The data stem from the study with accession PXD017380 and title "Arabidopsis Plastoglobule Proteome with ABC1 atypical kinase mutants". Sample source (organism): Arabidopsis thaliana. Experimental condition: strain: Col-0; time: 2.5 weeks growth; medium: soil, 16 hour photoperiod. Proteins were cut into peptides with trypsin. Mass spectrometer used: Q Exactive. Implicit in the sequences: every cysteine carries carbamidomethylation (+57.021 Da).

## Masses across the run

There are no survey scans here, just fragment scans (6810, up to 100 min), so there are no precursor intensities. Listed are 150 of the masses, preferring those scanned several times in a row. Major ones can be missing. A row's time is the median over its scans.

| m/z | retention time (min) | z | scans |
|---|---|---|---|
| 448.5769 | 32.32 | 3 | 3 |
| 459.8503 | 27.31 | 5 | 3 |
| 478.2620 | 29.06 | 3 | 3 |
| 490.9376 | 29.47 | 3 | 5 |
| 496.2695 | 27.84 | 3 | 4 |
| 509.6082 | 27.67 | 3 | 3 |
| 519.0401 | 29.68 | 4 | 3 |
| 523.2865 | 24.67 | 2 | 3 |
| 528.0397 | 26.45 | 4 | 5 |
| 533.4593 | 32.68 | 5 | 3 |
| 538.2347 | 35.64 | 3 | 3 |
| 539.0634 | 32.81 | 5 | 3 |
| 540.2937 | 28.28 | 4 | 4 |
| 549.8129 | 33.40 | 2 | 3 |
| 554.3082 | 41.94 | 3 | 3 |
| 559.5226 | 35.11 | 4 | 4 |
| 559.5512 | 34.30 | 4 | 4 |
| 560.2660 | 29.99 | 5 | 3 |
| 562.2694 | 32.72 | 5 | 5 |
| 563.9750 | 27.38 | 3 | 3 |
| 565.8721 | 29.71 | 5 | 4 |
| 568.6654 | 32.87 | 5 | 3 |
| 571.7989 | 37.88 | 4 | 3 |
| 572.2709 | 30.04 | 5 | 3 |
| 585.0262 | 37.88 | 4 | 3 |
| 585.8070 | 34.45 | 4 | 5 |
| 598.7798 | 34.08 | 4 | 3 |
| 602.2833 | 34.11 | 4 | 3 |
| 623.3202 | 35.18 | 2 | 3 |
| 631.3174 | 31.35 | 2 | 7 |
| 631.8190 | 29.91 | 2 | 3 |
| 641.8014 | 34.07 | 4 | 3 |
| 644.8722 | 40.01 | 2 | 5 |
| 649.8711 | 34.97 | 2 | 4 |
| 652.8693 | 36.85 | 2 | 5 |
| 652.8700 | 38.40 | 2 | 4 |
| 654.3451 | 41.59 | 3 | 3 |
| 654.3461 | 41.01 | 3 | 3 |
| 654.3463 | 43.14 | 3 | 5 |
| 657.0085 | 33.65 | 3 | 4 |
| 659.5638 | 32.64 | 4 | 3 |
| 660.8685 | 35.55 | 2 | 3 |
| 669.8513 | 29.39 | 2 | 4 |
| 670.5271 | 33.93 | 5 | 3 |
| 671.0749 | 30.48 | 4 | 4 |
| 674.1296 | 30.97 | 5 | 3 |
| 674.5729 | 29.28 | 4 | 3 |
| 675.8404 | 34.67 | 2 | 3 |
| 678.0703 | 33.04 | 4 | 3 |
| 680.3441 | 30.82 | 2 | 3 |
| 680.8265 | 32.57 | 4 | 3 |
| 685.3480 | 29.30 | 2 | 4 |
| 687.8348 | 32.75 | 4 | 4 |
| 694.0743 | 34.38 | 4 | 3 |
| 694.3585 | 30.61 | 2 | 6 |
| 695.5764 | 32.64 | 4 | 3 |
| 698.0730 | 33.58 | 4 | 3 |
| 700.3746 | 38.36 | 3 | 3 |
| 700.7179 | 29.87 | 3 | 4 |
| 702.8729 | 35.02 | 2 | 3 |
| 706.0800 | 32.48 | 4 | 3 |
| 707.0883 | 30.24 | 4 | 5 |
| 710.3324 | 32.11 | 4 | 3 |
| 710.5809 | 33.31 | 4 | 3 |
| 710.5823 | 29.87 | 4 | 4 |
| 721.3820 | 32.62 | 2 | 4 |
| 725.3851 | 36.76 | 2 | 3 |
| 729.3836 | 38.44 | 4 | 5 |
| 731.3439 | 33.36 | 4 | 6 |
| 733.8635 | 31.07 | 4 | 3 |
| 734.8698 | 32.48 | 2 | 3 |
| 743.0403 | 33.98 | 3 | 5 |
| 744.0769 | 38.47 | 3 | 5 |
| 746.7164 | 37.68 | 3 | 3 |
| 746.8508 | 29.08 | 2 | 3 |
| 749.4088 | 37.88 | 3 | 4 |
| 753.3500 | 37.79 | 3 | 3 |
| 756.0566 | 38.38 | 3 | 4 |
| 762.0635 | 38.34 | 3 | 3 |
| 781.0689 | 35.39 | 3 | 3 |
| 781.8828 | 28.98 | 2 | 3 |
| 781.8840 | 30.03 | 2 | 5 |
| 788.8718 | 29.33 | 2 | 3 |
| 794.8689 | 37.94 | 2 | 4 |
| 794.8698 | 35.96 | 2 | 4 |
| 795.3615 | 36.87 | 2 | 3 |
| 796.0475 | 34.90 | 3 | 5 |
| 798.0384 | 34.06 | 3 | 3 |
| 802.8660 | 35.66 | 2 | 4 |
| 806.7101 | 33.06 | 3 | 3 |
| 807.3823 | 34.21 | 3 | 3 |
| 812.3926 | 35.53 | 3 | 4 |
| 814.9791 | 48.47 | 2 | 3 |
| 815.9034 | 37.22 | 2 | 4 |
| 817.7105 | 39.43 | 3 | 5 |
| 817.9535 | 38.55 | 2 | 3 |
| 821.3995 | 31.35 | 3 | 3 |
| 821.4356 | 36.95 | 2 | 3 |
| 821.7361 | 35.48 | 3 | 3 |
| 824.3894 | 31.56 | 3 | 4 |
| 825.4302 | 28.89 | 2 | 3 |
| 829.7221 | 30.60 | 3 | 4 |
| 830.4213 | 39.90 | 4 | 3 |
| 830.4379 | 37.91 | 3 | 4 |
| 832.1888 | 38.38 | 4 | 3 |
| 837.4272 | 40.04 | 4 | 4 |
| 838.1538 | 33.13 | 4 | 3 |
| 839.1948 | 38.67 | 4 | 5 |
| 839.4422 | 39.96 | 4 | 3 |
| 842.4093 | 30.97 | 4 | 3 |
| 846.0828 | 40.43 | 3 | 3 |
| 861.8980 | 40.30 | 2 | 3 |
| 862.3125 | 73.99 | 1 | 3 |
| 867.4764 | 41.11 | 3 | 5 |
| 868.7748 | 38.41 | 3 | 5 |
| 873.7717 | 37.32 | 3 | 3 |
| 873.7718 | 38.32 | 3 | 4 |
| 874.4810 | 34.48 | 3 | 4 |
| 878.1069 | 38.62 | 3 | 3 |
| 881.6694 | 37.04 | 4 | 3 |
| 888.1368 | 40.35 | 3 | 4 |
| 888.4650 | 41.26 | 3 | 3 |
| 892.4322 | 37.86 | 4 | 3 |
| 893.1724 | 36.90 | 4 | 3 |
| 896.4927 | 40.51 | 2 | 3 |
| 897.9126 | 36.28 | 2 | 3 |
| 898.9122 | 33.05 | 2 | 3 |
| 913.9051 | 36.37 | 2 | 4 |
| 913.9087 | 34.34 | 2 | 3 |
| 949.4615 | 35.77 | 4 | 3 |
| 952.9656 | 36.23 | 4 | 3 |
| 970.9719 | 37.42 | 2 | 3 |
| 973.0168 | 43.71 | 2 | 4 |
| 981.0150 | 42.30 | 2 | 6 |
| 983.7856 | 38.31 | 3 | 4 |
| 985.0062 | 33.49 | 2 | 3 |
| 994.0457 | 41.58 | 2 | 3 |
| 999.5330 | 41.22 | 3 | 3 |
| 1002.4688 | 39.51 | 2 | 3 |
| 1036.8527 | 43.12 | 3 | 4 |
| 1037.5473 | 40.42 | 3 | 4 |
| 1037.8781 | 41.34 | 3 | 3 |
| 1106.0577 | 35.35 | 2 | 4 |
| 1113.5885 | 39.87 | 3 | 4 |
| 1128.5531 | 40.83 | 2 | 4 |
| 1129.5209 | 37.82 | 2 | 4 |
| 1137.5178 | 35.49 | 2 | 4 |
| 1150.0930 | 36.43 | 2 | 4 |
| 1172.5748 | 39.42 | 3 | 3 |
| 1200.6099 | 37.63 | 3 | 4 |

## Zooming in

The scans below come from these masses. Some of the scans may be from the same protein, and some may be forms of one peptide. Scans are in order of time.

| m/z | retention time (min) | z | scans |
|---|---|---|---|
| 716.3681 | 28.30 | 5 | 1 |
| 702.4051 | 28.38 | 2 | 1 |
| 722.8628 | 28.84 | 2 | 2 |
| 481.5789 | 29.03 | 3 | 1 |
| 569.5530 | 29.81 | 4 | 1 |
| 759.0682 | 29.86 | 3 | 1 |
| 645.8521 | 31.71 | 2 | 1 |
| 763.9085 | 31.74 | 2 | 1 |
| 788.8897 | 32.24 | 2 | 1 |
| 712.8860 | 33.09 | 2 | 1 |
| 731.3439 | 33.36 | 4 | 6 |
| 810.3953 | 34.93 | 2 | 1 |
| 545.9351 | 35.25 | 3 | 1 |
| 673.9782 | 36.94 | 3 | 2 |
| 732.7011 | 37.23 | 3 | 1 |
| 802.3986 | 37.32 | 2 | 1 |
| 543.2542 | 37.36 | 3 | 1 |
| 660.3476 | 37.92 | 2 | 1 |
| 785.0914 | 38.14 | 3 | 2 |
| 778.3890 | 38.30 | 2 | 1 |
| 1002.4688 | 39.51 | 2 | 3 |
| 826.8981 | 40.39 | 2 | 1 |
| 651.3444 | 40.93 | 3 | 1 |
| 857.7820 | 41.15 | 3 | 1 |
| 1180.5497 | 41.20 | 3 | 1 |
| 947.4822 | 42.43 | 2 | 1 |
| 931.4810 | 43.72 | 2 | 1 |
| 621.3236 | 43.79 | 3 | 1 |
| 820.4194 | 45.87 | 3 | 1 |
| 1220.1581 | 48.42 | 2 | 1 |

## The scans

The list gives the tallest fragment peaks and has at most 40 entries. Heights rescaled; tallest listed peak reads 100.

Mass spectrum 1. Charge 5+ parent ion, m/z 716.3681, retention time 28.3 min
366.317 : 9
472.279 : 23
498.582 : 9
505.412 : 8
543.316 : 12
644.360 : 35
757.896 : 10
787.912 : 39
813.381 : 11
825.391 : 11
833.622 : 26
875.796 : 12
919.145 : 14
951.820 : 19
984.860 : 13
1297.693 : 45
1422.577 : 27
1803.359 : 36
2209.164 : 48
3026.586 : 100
Assignment: TEEAPVVVEEEKKPEAEEEKPAVEASVTAPVEK
Estimated probability: 60%
Protein: Cytosolic calcium-binding protein 1 (CCaP1, Q9SXE9), if the peptide is right
Ion assignments:
y4: 472.279
y5: 543.316
y6: 644.360
y13: 1297.693

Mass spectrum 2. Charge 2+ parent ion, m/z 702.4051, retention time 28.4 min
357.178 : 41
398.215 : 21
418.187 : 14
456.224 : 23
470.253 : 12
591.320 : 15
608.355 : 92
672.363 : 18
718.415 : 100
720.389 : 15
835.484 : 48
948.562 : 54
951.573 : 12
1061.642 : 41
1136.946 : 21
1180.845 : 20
Assignment: VDGALIVQPINHK
Estimated probability: 90%
Protein: Catalytic/ hydrolase (At2g35440, Q682E0)
Ion assignments:
y3: 398.215
y5: 608.355
y7: 835.484
y8: 948.562
y9: 1061.642
y5-NH3: 591.320
int DGAL: 357.178

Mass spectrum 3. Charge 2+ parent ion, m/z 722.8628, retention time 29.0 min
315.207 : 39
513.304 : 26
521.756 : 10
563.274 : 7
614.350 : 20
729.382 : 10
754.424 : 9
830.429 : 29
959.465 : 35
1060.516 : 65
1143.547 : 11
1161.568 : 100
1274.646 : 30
Assignment: ITTEASAGVETTPAP
Estimated probability: 80%
Protein: SAP domain-containing protein (AXX17_At4g45060, A0A178V0X9), if the peptide is right
Ion assignments:
b9: 830.429
b10: 959.465
b11: 1060.516
b12: 1161.568
b12-H2O: 1143.547

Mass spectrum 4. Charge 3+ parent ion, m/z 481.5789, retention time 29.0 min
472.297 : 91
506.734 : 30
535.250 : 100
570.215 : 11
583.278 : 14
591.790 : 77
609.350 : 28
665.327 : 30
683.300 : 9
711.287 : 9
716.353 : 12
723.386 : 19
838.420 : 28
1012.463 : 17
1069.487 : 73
Assignment: IFIGHWPIDCGK
Estimated probability: 90%
Protein: hypothetical protein (AT9943_LOCUS2694, A0A7G2DZG5)
Ion assignments:
y8: 1012.463
y8++: 506.734
y9: 1069.487
y9++: 535.250
y10++: 591.790
y11++: 665.327
y10-NH3++: 583.278

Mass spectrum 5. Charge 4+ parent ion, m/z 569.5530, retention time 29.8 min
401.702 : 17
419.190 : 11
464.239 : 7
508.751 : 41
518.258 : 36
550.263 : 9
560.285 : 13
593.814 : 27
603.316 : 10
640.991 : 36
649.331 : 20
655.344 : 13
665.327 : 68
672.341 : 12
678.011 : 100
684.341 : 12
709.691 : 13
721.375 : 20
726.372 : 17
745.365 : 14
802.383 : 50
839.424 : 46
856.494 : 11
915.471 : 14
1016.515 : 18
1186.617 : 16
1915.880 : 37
Assignment: LLQDKPEHQGLTLHFVEDR
Estimated probability: 99%
Protein: Ribosomal RNA small subunit methyltransferase G (At2g45990, A0A178W200)
Ion assignments:
y3: 419.190
y4: 518.258
y5: 665.327
y6: 802.383
y6++: 401.702
y7: 915.471
y8: 1016.515
y10: 1186.617
y10++: 593.814
y12++: 726.372
y14++: 839.424
y16+++: 640.991
y18+++: 721.375
y11-NH3++: 649.331

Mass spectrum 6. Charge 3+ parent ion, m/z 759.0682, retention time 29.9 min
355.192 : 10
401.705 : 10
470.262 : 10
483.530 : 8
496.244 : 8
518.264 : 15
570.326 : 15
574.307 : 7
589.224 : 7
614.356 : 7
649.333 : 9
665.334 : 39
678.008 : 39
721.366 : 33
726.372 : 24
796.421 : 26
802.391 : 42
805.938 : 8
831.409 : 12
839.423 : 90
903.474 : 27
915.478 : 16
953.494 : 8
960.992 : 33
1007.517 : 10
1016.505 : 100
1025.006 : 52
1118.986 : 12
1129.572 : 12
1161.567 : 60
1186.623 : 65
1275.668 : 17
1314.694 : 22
The same neutral mass as scan 5, at another charge and at about the same time. Recurring here: scan 5's y4, y5, y6, y7, y8, y10, y12++ and y14++.
Assignment: LLQDKPEHQGLTLHFVEDR
Estimated probability: 99%
Protein: Ribosomal RNA small subunit methyltransferase G (At2g45990, A0A178W200)
Ion assignments:
y4: 518.264
y5: 665.334
y6: 802.391
y7: 915.478
y8: 1016.505
y10: 1186.623
y11: 1314.694
y12++: 726.372
y14++: 839.423
y15++: 903.474
y16++: 960.992
y17++: 1025.006
b4: 470.262
b14++: 805.938
y11-NH3++: 649.333
b10-NH3: 1129.572

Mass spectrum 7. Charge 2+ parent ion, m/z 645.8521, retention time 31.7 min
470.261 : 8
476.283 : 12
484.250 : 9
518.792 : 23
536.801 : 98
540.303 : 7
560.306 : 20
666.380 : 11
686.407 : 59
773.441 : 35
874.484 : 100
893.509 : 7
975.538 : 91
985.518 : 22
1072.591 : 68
Assignment: FAPTTSPLSIEK
Estimated probability: 90%
Protein: Probable phospholipid hydroperoxide glutathione peroxidase 6, mitochondrial (GPX6, O48646)
Ion assignments:
y6: 686.407
y7: 773.441
y8: 874.484
y9: 975.538
y10: 1072.591
y10++: 536.801
int PLSIE: 540.303

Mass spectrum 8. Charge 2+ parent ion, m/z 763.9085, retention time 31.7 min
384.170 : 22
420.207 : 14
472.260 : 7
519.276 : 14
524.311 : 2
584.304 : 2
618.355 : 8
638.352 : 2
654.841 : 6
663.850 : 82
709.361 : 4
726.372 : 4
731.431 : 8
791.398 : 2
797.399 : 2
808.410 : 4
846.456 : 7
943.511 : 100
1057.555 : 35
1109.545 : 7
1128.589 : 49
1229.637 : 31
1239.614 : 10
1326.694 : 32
Assignment: SLPTANPDLVVSDAK
Estimated probability: 99%
Protein: ATP-dependent Clp protease ATP-binding subunit CLPT2, chloroplastic (CLPT2, Q8GW78)
Ion assignments:
y4: 420.207
y5: 519.276
y7: 731.431
y8: 846.456
y9: 943.511
y9++: 472.260
y10: 1057.555
y11: 1128.589
y12: 1229.637
y13: 1326.694
y13++: 663.850
b6: 584.304
y13-H2O++: 654.841
int PDLVV: 524.311

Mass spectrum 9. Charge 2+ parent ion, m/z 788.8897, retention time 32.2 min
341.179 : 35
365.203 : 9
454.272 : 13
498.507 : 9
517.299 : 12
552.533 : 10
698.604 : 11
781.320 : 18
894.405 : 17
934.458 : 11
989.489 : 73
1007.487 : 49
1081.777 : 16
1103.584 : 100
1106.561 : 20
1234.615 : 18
Assignment: ENVQVLLTDSSDEK
Estimated probability: 90%
Protein: AIG2-like protein D (AIG2LD, A8MRP2)
Ion assignments:
y7: 781.320
y8: 894.405
y9: 1007.487
y10: 1106.561
y11: 1234.615

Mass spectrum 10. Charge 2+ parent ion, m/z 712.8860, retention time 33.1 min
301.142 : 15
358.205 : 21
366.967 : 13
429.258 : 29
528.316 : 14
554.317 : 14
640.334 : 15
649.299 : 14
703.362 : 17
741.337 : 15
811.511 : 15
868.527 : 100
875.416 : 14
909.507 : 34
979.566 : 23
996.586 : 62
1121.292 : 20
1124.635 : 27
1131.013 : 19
Assignment: GGWQQGGILVAGPGK
Estimated probability: 90%
Protein: Thioredoxin-like protein AAED1, chloroplastic (At2g37240, Q9ZUU2)
Ion assignments:
y4: 358.205
y6: 528.316
y9: 811.511
y10: 868.527
y11: 996.586
y12: 1124.635
y11-NH3: 979.566
y12-NH3++: 554.317

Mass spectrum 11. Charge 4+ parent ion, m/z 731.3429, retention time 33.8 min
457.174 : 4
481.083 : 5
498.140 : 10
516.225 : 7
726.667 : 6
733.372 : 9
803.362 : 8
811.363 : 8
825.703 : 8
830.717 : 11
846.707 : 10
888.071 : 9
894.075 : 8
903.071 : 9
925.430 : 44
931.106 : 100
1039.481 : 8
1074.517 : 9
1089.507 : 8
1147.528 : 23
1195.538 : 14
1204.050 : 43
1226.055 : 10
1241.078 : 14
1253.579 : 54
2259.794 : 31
Assignment: unidentified

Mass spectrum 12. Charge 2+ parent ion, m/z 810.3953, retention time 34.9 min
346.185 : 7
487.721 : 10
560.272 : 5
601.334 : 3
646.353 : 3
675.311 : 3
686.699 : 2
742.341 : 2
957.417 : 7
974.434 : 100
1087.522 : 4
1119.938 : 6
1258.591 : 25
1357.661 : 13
Assignment: VYVGNLPW(+15.99)DVDNGR
Estimated probability: 55%
Alternatives: VYVGNLP(+15.99)WDVDNGR 15%
The peaks do not settle the modification site.
Protein: 31 kDa ribonucleoprotein, chloroplastic (CP31A, Q04836), if the peptide is right
Ion assignments for the leading candidate:
y3: 346.185
y5: 560.272
y6: 675.311
y8: 974.434
y8++: 487.721
y9: 1087.522
y11: 1258.591
y12: 1357.661
b6: 646.353
y8-NH3: 957.417

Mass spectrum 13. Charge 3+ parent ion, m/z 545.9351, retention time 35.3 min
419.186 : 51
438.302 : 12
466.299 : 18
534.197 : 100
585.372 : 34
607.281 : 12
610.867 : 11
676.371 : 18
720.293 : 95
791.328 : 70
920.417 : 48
Assignment: FKPVIMEAWDEDR
Estimated probability: 90%
Protein: Ribosomal RNA small subunit methyltransferase G (At2g45990, A0A178W200)
Ion assignments:
y3: 419.186
y5: 720.293
y6: 791.328
b5: 585.372

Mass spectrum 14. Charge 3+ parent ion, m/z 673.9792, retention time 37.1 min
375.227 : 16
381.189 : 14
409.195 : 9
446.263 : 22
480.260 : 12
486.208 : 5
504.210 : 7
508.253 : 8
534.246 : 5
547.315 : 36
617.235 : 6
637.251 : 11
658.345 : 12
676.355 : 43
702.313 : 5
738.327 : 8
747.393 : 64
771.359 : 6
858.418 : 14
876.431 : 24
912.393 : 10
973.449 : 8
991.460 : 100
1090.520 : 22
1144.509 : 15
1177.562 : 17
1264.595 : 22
Assignment: GFGFVTM(+15.99)SSVDEAETAVEK
Estimated probability: 99%
Protein: 31 kDa ribonucleoprotein, chloroplastic (CP31A, Q04836)
Ion assignments:
y3: 375.227
y4: 446.263
y5: 547.315
y6: 676.355
y7: 747.393
y8: 876.431
y9: 991.460
y10: 1090.520
y11: 1177.562
y12: 1264.595
b4: 409.195
b5: 508.253
b11: 1144.509
y6-H2O: 658.345
y8-H2O: 858.418
y9-H2O: 973.449
b7-H2O: 738.327
b9-H2O: 912.393
a5: 480.260

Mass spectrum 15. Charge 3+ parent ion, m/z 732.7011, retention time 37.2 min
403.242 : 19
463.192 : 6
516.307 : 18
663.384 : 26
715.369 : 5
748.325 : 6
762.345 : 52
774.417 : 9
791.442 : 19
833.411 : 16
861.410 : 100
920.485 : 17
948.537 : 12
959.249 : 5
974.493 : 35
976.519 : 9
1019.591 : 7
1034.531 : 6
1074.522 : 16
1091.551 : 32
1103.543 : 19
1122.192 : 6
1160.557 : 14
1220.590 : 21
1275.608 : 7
Assignment: TYLPDGDIDLTAFSANQNLK
Estimated probability: 45%
Protein: Uncharacterized protein F15G16.80 (F15G16.80, Q9M369), if the peptide is right
Ion assignments:
y7: 774.417
y16++: 861.410
b7: 762.345
b10: 1103.543
b12: 1275.608
y9-H2O: 974.493

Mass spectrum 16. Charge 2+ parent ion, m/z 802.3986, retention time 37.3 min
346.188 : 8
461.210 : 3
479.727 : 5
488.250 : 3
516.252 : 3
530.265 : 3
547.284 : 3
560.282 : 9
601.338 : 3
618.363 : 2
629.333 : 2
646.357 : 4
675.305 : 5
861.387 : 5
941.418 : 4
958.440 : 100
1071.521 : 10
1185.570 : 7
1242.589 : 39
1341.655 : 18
Assignment: VYVGNLPWDVDNGR
Estimated probability: 99%
Protein: 31 kDa ribonucleoprotein, chloroplastic (CP31A, Q04836)
Ion assignments:
y3: 346.188
y4: 461.210
y5: 560.282
y6: 675.305
y7: 861.387
y8: 958.440
y8++: 479.727
y9: 1071.521
y10: 1185.570
y11: 1242.589
y12: 1341.655
b6: 646.357
y8-NH3: 941.418
b5-NH3: 516.252
b6-NH3: 629.333
a6: 618.363

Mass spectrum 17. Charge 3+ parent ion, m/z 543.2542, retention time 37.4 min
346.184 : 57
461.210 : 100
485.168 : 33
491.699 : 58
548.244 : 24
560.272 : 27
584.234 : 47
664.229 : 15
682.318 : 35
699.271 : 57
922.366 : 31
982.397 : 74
Assignment: VYVGNLPWDVDNGR with an aluminium ion in place of three protons (+23.958 Da) (unlocalised)
Estimated probability: 40%
Protein: 31 kDa ribonucleoprotein, chloroplastic (CP31A, Q04836), if the peptide is right
Ion assignments:
y3: 346.184
y4: 461.210
y6: 699.271
y8: 982.397
y8++: 491.699
y9++: 548.244

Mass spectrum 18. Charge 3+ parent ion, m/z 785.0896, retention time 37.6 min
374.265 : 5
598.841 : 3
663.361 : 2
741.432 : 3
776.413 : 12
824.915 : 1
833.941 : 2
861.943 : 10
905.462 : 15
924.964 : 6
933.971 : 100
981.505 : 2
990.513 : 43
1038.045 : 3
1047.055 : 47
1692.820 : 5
Assignment: FILIGSGNPEEGELRPQLLDR
Estimated probability: 90%
Protein: Magnesium-chelatase subunit ChlI-1, chloroplastic (CHLI1, P16127) (or a close relative)
Ion assignments:
y6: 741.432
y10++: 598.841
y11++: 663.361
y13++: 776.413
y15++: 861.943
y16++: 905.462
y17++: 933.971
y18++: 990.513
y19++: 1047.055
y14-NH3++: 824.915
y17-H2O++: 924.964
y18-H2O++: 981.505
y19-H2O++: 1038.045

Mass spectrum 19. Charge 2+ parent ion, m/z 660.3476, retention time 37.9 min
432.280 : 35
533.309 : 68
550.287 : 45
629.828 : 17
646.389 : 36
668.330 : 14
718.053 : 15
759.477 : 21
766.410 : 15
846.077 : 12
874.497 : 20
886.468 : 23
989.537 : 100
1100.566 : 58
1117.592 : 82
Assignment: TTQDDLLTWVK
Estimated probability: 99%
Protein: Probable lactoylglutathione lyase, chloroplastic (At1g67280, Q8W593)
Ion assignments:
y4: 533.309
y5: 646.389
y6: 759.477
y7: 874.497
y8: 989.537
y9: 1117.592
y9-NH3: 1100.566
y9-H2O++: 550.287

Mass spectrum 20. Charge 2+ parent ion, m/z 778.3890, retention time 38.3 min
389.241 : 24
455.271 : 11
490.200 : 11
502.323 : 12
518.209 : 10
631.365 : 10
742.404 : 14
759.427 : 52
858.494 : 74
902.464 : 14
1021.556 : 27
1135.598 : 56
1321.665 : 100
Assignment: SFGENYVQEIIEK
Estimated probability: 99%
Protein: Pyridoxal phosphate homeostasis protein (At1g11930, Q944L8)
Ion assignments:
y3: 389.241
y4: 502.323
y5: 631.365
y6: 759.427
y7: 858.494
y8: 1021.556
y9: 1135.598
y11: 1321.665
y6-NH3: 742.404

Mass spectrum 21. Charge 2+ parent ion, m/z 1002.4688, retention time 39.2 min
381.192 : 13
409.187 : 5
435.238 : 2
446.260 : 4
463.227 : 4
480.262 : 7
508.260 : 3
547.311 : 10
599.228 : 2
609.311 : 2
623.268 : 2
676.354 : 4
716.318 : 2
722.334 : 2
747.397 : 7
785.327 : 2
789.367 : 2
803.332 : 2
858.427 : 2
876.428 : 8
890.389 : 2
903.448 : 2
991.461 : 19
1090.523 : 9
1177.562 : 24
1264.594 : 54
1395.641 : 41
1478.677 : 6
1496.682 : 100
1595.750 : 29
Against scan 14, this peptide measures about 15.99 Da lighter. Shared peaks include scan 14's y5, y6, y7, y8, y9, y10, y11 and y12.
Assignment: GFGFVTMSSVDEAETAVEK
Estimated probability: 99%
Protein: 31 kDa ribonucleoprotein, chloroplastic (CP31A, Q04836)
Ion assignments:
y4: 446.260
y5: 547.311
y6: 676.354
y7: 747.397
y8: 876.428
y9: 991.461
y10: 1090.523
y11: 1177.562
y12: 1264.594
y13: 1395.641
y14: 1496.682
y15: 1595.750
b4: 409.187
b5: 508.260
b6: 609.311
y8-H2O: 858.427
y14-H2O: 1478.677
y15-H2O++: 789.367
b7-H2O: 722.334
a4: 381.192
a5: 480.262

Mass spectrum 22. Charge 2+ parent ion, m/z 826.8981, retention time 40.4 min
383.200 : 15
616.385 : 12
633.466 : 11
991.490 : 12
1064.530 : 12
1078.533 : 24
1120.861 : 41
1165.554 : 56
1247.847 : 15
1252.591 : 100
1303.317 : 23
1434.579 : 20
Assignment: EASLSSSEMDWILGK
Estimated probability: 90%
Protein: Catalytic/ hydrolase (At2g35440, Q682E0)
Ion assignments:
y5: 616.385
y8: 991.490
y9: 1078.533
y10: 1165.554
y11: 1252.591
b4-H2O: 383.200

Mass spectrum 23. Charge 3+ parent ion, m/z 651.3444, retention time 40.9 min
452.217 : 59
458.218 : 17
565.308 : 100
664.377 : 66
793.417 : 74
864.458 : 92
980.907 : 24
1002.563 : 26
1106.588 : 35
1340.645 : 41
Assignment: LFEQAGTVEIAEVIYNR
Estimated probability: 90%
Protein: 31 kDa ribonucleoprotein, chloroplastic (CP31A, Q04836)
Ion assignments:
y3: 452.217
y4: 565.308
y5: 664.377
y6: 793.417
y7: 864.458
y9: 1106.588

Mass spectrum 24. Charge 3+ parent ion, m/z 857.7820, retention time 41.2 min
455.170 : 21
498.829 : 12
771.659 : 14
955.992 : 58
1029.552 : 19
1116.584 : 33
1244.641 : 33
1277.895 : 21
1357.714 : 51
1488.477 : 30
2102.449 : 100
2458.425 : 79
Assignment: FALSLEPNNEVLQSYAAHVAELR
Estimated probability: 60%
Protein: Hydroxyacylglutathione hydrolase 2, mitochondrial (At2g31350, Q9SID3), if the peptide is right
Ion assignments:
y9: 1029.552
y10: 1116.584
y11: 1244.641
y12: 1357.714
y17++: 955.992

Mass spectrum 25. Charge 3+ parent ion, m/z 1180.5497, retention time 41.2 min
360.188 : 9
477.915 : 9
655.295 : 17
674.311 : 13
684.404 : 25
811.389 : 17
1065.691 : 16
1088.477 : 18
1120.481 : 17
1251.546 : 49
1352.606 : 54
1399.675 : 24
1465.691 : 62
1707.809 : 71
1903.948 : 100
Assignment: YTIAM(+15.99)M(+15.99)GYGPEDKFPVLELTYNYGVTEYDK
Estimated probability: 90%
Protein: Probable lactoylglutathione lyase, chloroplastic (At1g67280, Q8W593)
Ion assignments:
y5: 655.295
y7: 811.389
y9: 1088.477
y10: 1251.546
y11: 1352.606
y12: 1465.691
y14: 1707.809
y16: 1903.948
b3-H2O: 360.188

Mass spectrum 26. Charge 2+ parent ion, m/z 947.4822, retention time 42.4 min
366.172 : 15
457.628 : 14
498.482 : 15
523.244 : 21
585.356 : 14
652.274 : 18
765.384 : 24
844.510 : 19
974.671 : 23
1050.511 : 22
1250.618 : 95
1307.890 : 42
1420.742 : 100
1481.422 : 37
Assignment: SSVAEGLTVDGILESW(+31.99)AK
Estimated probability: 35%
Protein: Ribosomal RNA small subunit methyltransferase G (At2g45990, A0A178W200), if the peptide is right
Ion assignments:
y4: 523.244
y6: 765.384
y9: 1050.511
y11: 1250.618
y13: 1420.742

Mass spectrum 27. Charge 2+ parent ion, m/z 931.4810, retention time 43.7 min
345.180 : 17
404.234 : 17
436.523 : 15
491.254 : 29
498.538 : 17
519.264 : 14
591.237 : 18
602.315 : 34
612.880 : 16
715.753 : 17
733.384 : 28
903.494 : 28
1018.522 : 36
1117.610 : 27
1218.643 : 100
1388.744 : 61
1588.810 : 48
Assignment: SSVAEGLTVDGILESWAK
Estimated probability: 99%
Protein: Ribosomal RNA small subunit methyltransferase G (At2g45990, A0A178W200)
Ion assignments:
y3: 404.234
y4: 491.254
y6: 733.384
y8: 903.494
y9: 1018.522
y10: 1117.610
y11: 1218.643
y13: 1388.744
y15: 1588.810
b4: 345.180

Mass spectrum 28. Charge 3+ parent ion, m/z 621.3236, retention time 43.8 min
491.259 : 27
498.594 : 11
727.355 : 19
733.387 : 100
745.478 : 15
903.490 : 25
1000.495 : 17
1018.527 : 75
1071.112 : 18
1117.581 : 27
Same neutral mass as scan 27, in a different charge state and at about the same time. Shared peaks include that scan's y4, y6, y8 and y9.
Assignment: SSVAEGLTVDGILESWAK
Estimated probability: 90%
Protein: Ribosomal RNA small subunit methyltransferase G (At2g45990, A0A178W200)
Ion assignments:
y4: 491.259
y6: 733.387
y8: 903.490
y9: 1018.527
y10: 1117.581
y9-H2O: 1000.495
b8-H2O: 727.355

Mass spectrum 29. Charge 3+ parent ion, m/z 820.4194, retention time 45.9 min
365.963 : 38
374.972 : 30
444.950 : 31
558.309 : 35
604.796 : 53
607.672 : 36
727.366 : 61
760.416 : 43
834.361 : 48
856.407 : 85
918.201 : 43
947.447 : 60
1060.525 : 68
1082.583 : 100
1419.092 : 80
Assignment: YPNTGTEALLM(+15.99)GILIEGTSFTSK
Estimated probability: 90%
Protein: ATP-dependent Clp protease ATP-binding subunit CLPT2, chloroplastic (CLPT2, Q8GW78)
Ion assignments:
y7: 727.366
y8: 856.407
y10: 1082.583
b8: 834.361
b9: 947.447
b10: 1060.525

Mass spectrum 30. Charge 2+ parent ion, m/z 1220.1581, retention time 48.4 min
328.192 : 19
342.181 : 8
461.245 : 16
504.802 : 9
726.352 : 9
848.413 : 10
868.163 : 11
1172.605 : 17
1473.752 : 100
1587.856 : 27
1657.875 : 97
Assignment: DVILNNLALSDVELQDLIAGADK
Estimated probability: 60%
Protein: Thylakoid lumenal 19 kDa protein, chloroplastic (At3g63540, P82658), if the peptide is right
Ion assignments:
y11: 1172.605
y14: 1473.752
y16: 1657.875
b3: 328.192

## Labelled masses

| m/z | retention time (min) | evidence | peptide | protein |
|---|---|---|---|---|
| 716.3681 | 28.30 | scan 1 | TEEAPVVVEEEKKPEAEEEKPAVEASVTAPVEK (uncertain) | CCaP1, if the peptide is right |
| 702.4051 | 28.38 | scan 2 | VDGALIVQPINHK | Catalytic/ hydrolase (Q682E0) |
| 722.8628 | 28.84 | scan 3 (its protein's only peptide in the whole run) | ITTEASAGVETTPAP (uncertain) | SAP domain-containing protein (A0A178V0X9), if the peptide is right (rests on one peptide) |
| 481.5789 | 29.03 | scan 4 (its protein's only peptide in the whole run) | IFIGHWPIDCGK | hypothetical protein (A0A7G2DZG5) (rests on one peptide) |
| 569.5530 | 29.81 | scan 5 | LLQDKPEHQGLTLHFVEDR | Ribosomal RNA small subunit methyltransferase G (A0A178W200) |
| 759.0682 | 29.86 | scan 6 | LLQDKPEHQGLTLHFVEDR | Ribosomal RNA small subunit methyltransferase G (A0A178W200) |
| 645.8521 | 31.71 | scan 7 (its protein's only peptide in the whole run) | FAPTTSPLSIEK | GPX6 (rests on one peptide) |
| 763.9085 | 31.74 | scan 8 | SLPTANPDLVVSDAK | CLPT2 |
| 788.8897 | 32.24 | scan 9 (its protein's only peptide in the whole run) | ENVQVLLTDSSDEK | AIG2LD (rests on one peptide) |
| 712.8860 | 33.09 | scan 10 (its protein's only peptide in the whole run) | GGWQQGGILVAGPGK | At2g37240 (rests on one peptide) |
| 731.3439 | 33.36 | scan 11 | unknown | - |
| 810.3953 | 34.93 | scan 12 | VYVGNLPW(+15.99)DVDNGR (uncertain) | CP31A, if the peptide is right |
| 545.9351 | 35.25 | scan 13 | FKPVIMEAWDEDR | Ribosomal RNA small subunit methyltransferase G (A0A178W200) |
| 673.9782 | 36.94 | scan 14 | GFGFVTM(+15.99)SSVDEAETAVEK | CP31A |
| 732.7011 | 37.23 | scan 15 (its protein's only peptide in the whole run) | TYLPDGDIDLTAFSANQNLK (only a guess) | F15G16.80, if the peptide is right (rests on one peptide) |
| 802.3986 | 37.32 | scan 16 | VYVGNLPWDVDNGR | CP31A |
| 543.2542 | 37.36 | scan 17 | VYVGNLPWDVDNGR and an aluminium ion in place of three protons (+23.958 Da), position not fixed by the fragments (only a guess) | CP31A, if the peptide is right |
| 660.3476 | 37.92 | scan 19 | TTQDDLLTWVK | At1g67280 |
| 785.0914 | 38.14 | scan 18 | FILIGSGNPEEGELRPQLLDR | CHLI1 (or a close relative) |
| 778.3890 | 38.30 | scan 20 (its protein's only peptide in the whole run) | SFGENYVQEIIEK | Pyridoxal phosphate homeostasis protein (Q944L8) (rests on one peptide) |
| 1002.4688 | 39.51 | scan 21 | GFGFVTMSSVDEAETAVEK | CP31A |
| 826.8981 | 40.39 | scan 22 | EASLSSSEMDWILGK | Catalytic/ hydrolase (Q682E0) |
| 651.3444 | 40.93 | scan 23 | LFEQAGTVEIAEVIYNR | CP31A |
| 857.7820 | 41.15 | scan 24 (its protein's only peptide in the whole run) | FALSLEPNNEVLQSYAAHVAELR (uncertain) | At2g31350, if the peptide is right (rests on one peptide) |
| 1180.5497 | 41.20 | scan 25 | YTIAM(+15.99)M(+15.99)GYGPEDKFPVLELTYNYGVTEYDK | At1g67280 |
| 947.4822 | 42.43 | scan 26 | SSVAEGLTVDGILESW(+31.99)AK (only a guess) | Ribosomal RNA small subunit methyltransferase G (A0A178W200), if the peptide is right |
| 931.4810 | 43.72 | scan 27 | SSVAEGLTVDGILESWAK | Ribosomal RNA small subunit methyltransferase G (A0A178W200) |
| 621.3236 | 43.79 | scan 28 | SSVAEGLTVDGILESWAK | Ribosomal RNA small subunit methyltransferase G (A0A178W200) |
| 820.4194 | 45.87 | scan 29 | YPNTGTEALLM(+15.99)GILIEGTSFTSK | CLPT2 |
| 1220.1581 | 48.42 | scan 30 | DVILNNLALSDVELQDLIAGADK (uncertain) | At3g63540, if the peptide is right |

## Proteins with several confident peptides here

- Scans 2 and 22: 2 peptides of Catalytic/ hydrolase (At2g35440, Q682E0). These scans cover residues 105-117 and 319-333 of its 346 residues.
- Scans 5, 6, 13, 27 and 28: 3 peptides of Ribosomal RNA small subunit methyltransferase G (At2g45990, A0A178W200). These scans cover residues 82-112 and 197-215 of its 268 residues. Scan 26 may belong here too.
- Scans 8 and 29: 2 peptides of ATP-dependent Clp protease ATP-binding subunit CLPT2, chloroplastic (CLPT2, Q8GW78). These scans cover residues 76-90 and 114-136 of its 241 residues.
- Scans 14, 16, 21 and 23: 3 peptides of 31 kDa ribonucleoprotein, chloroplastic (CP31A, Q04836). These scans cover residues 169-185, 192-210 and 246-259 of its 329 residues. Scans 12 and 17 may belong here too.
- Scans 19 and 25: 2 peptides of Probable lactoylglutathione lyase, chloroplastic (At1g67280, Q8W593). These scans cover residues 73-83 and 255-284 of its 350 residues.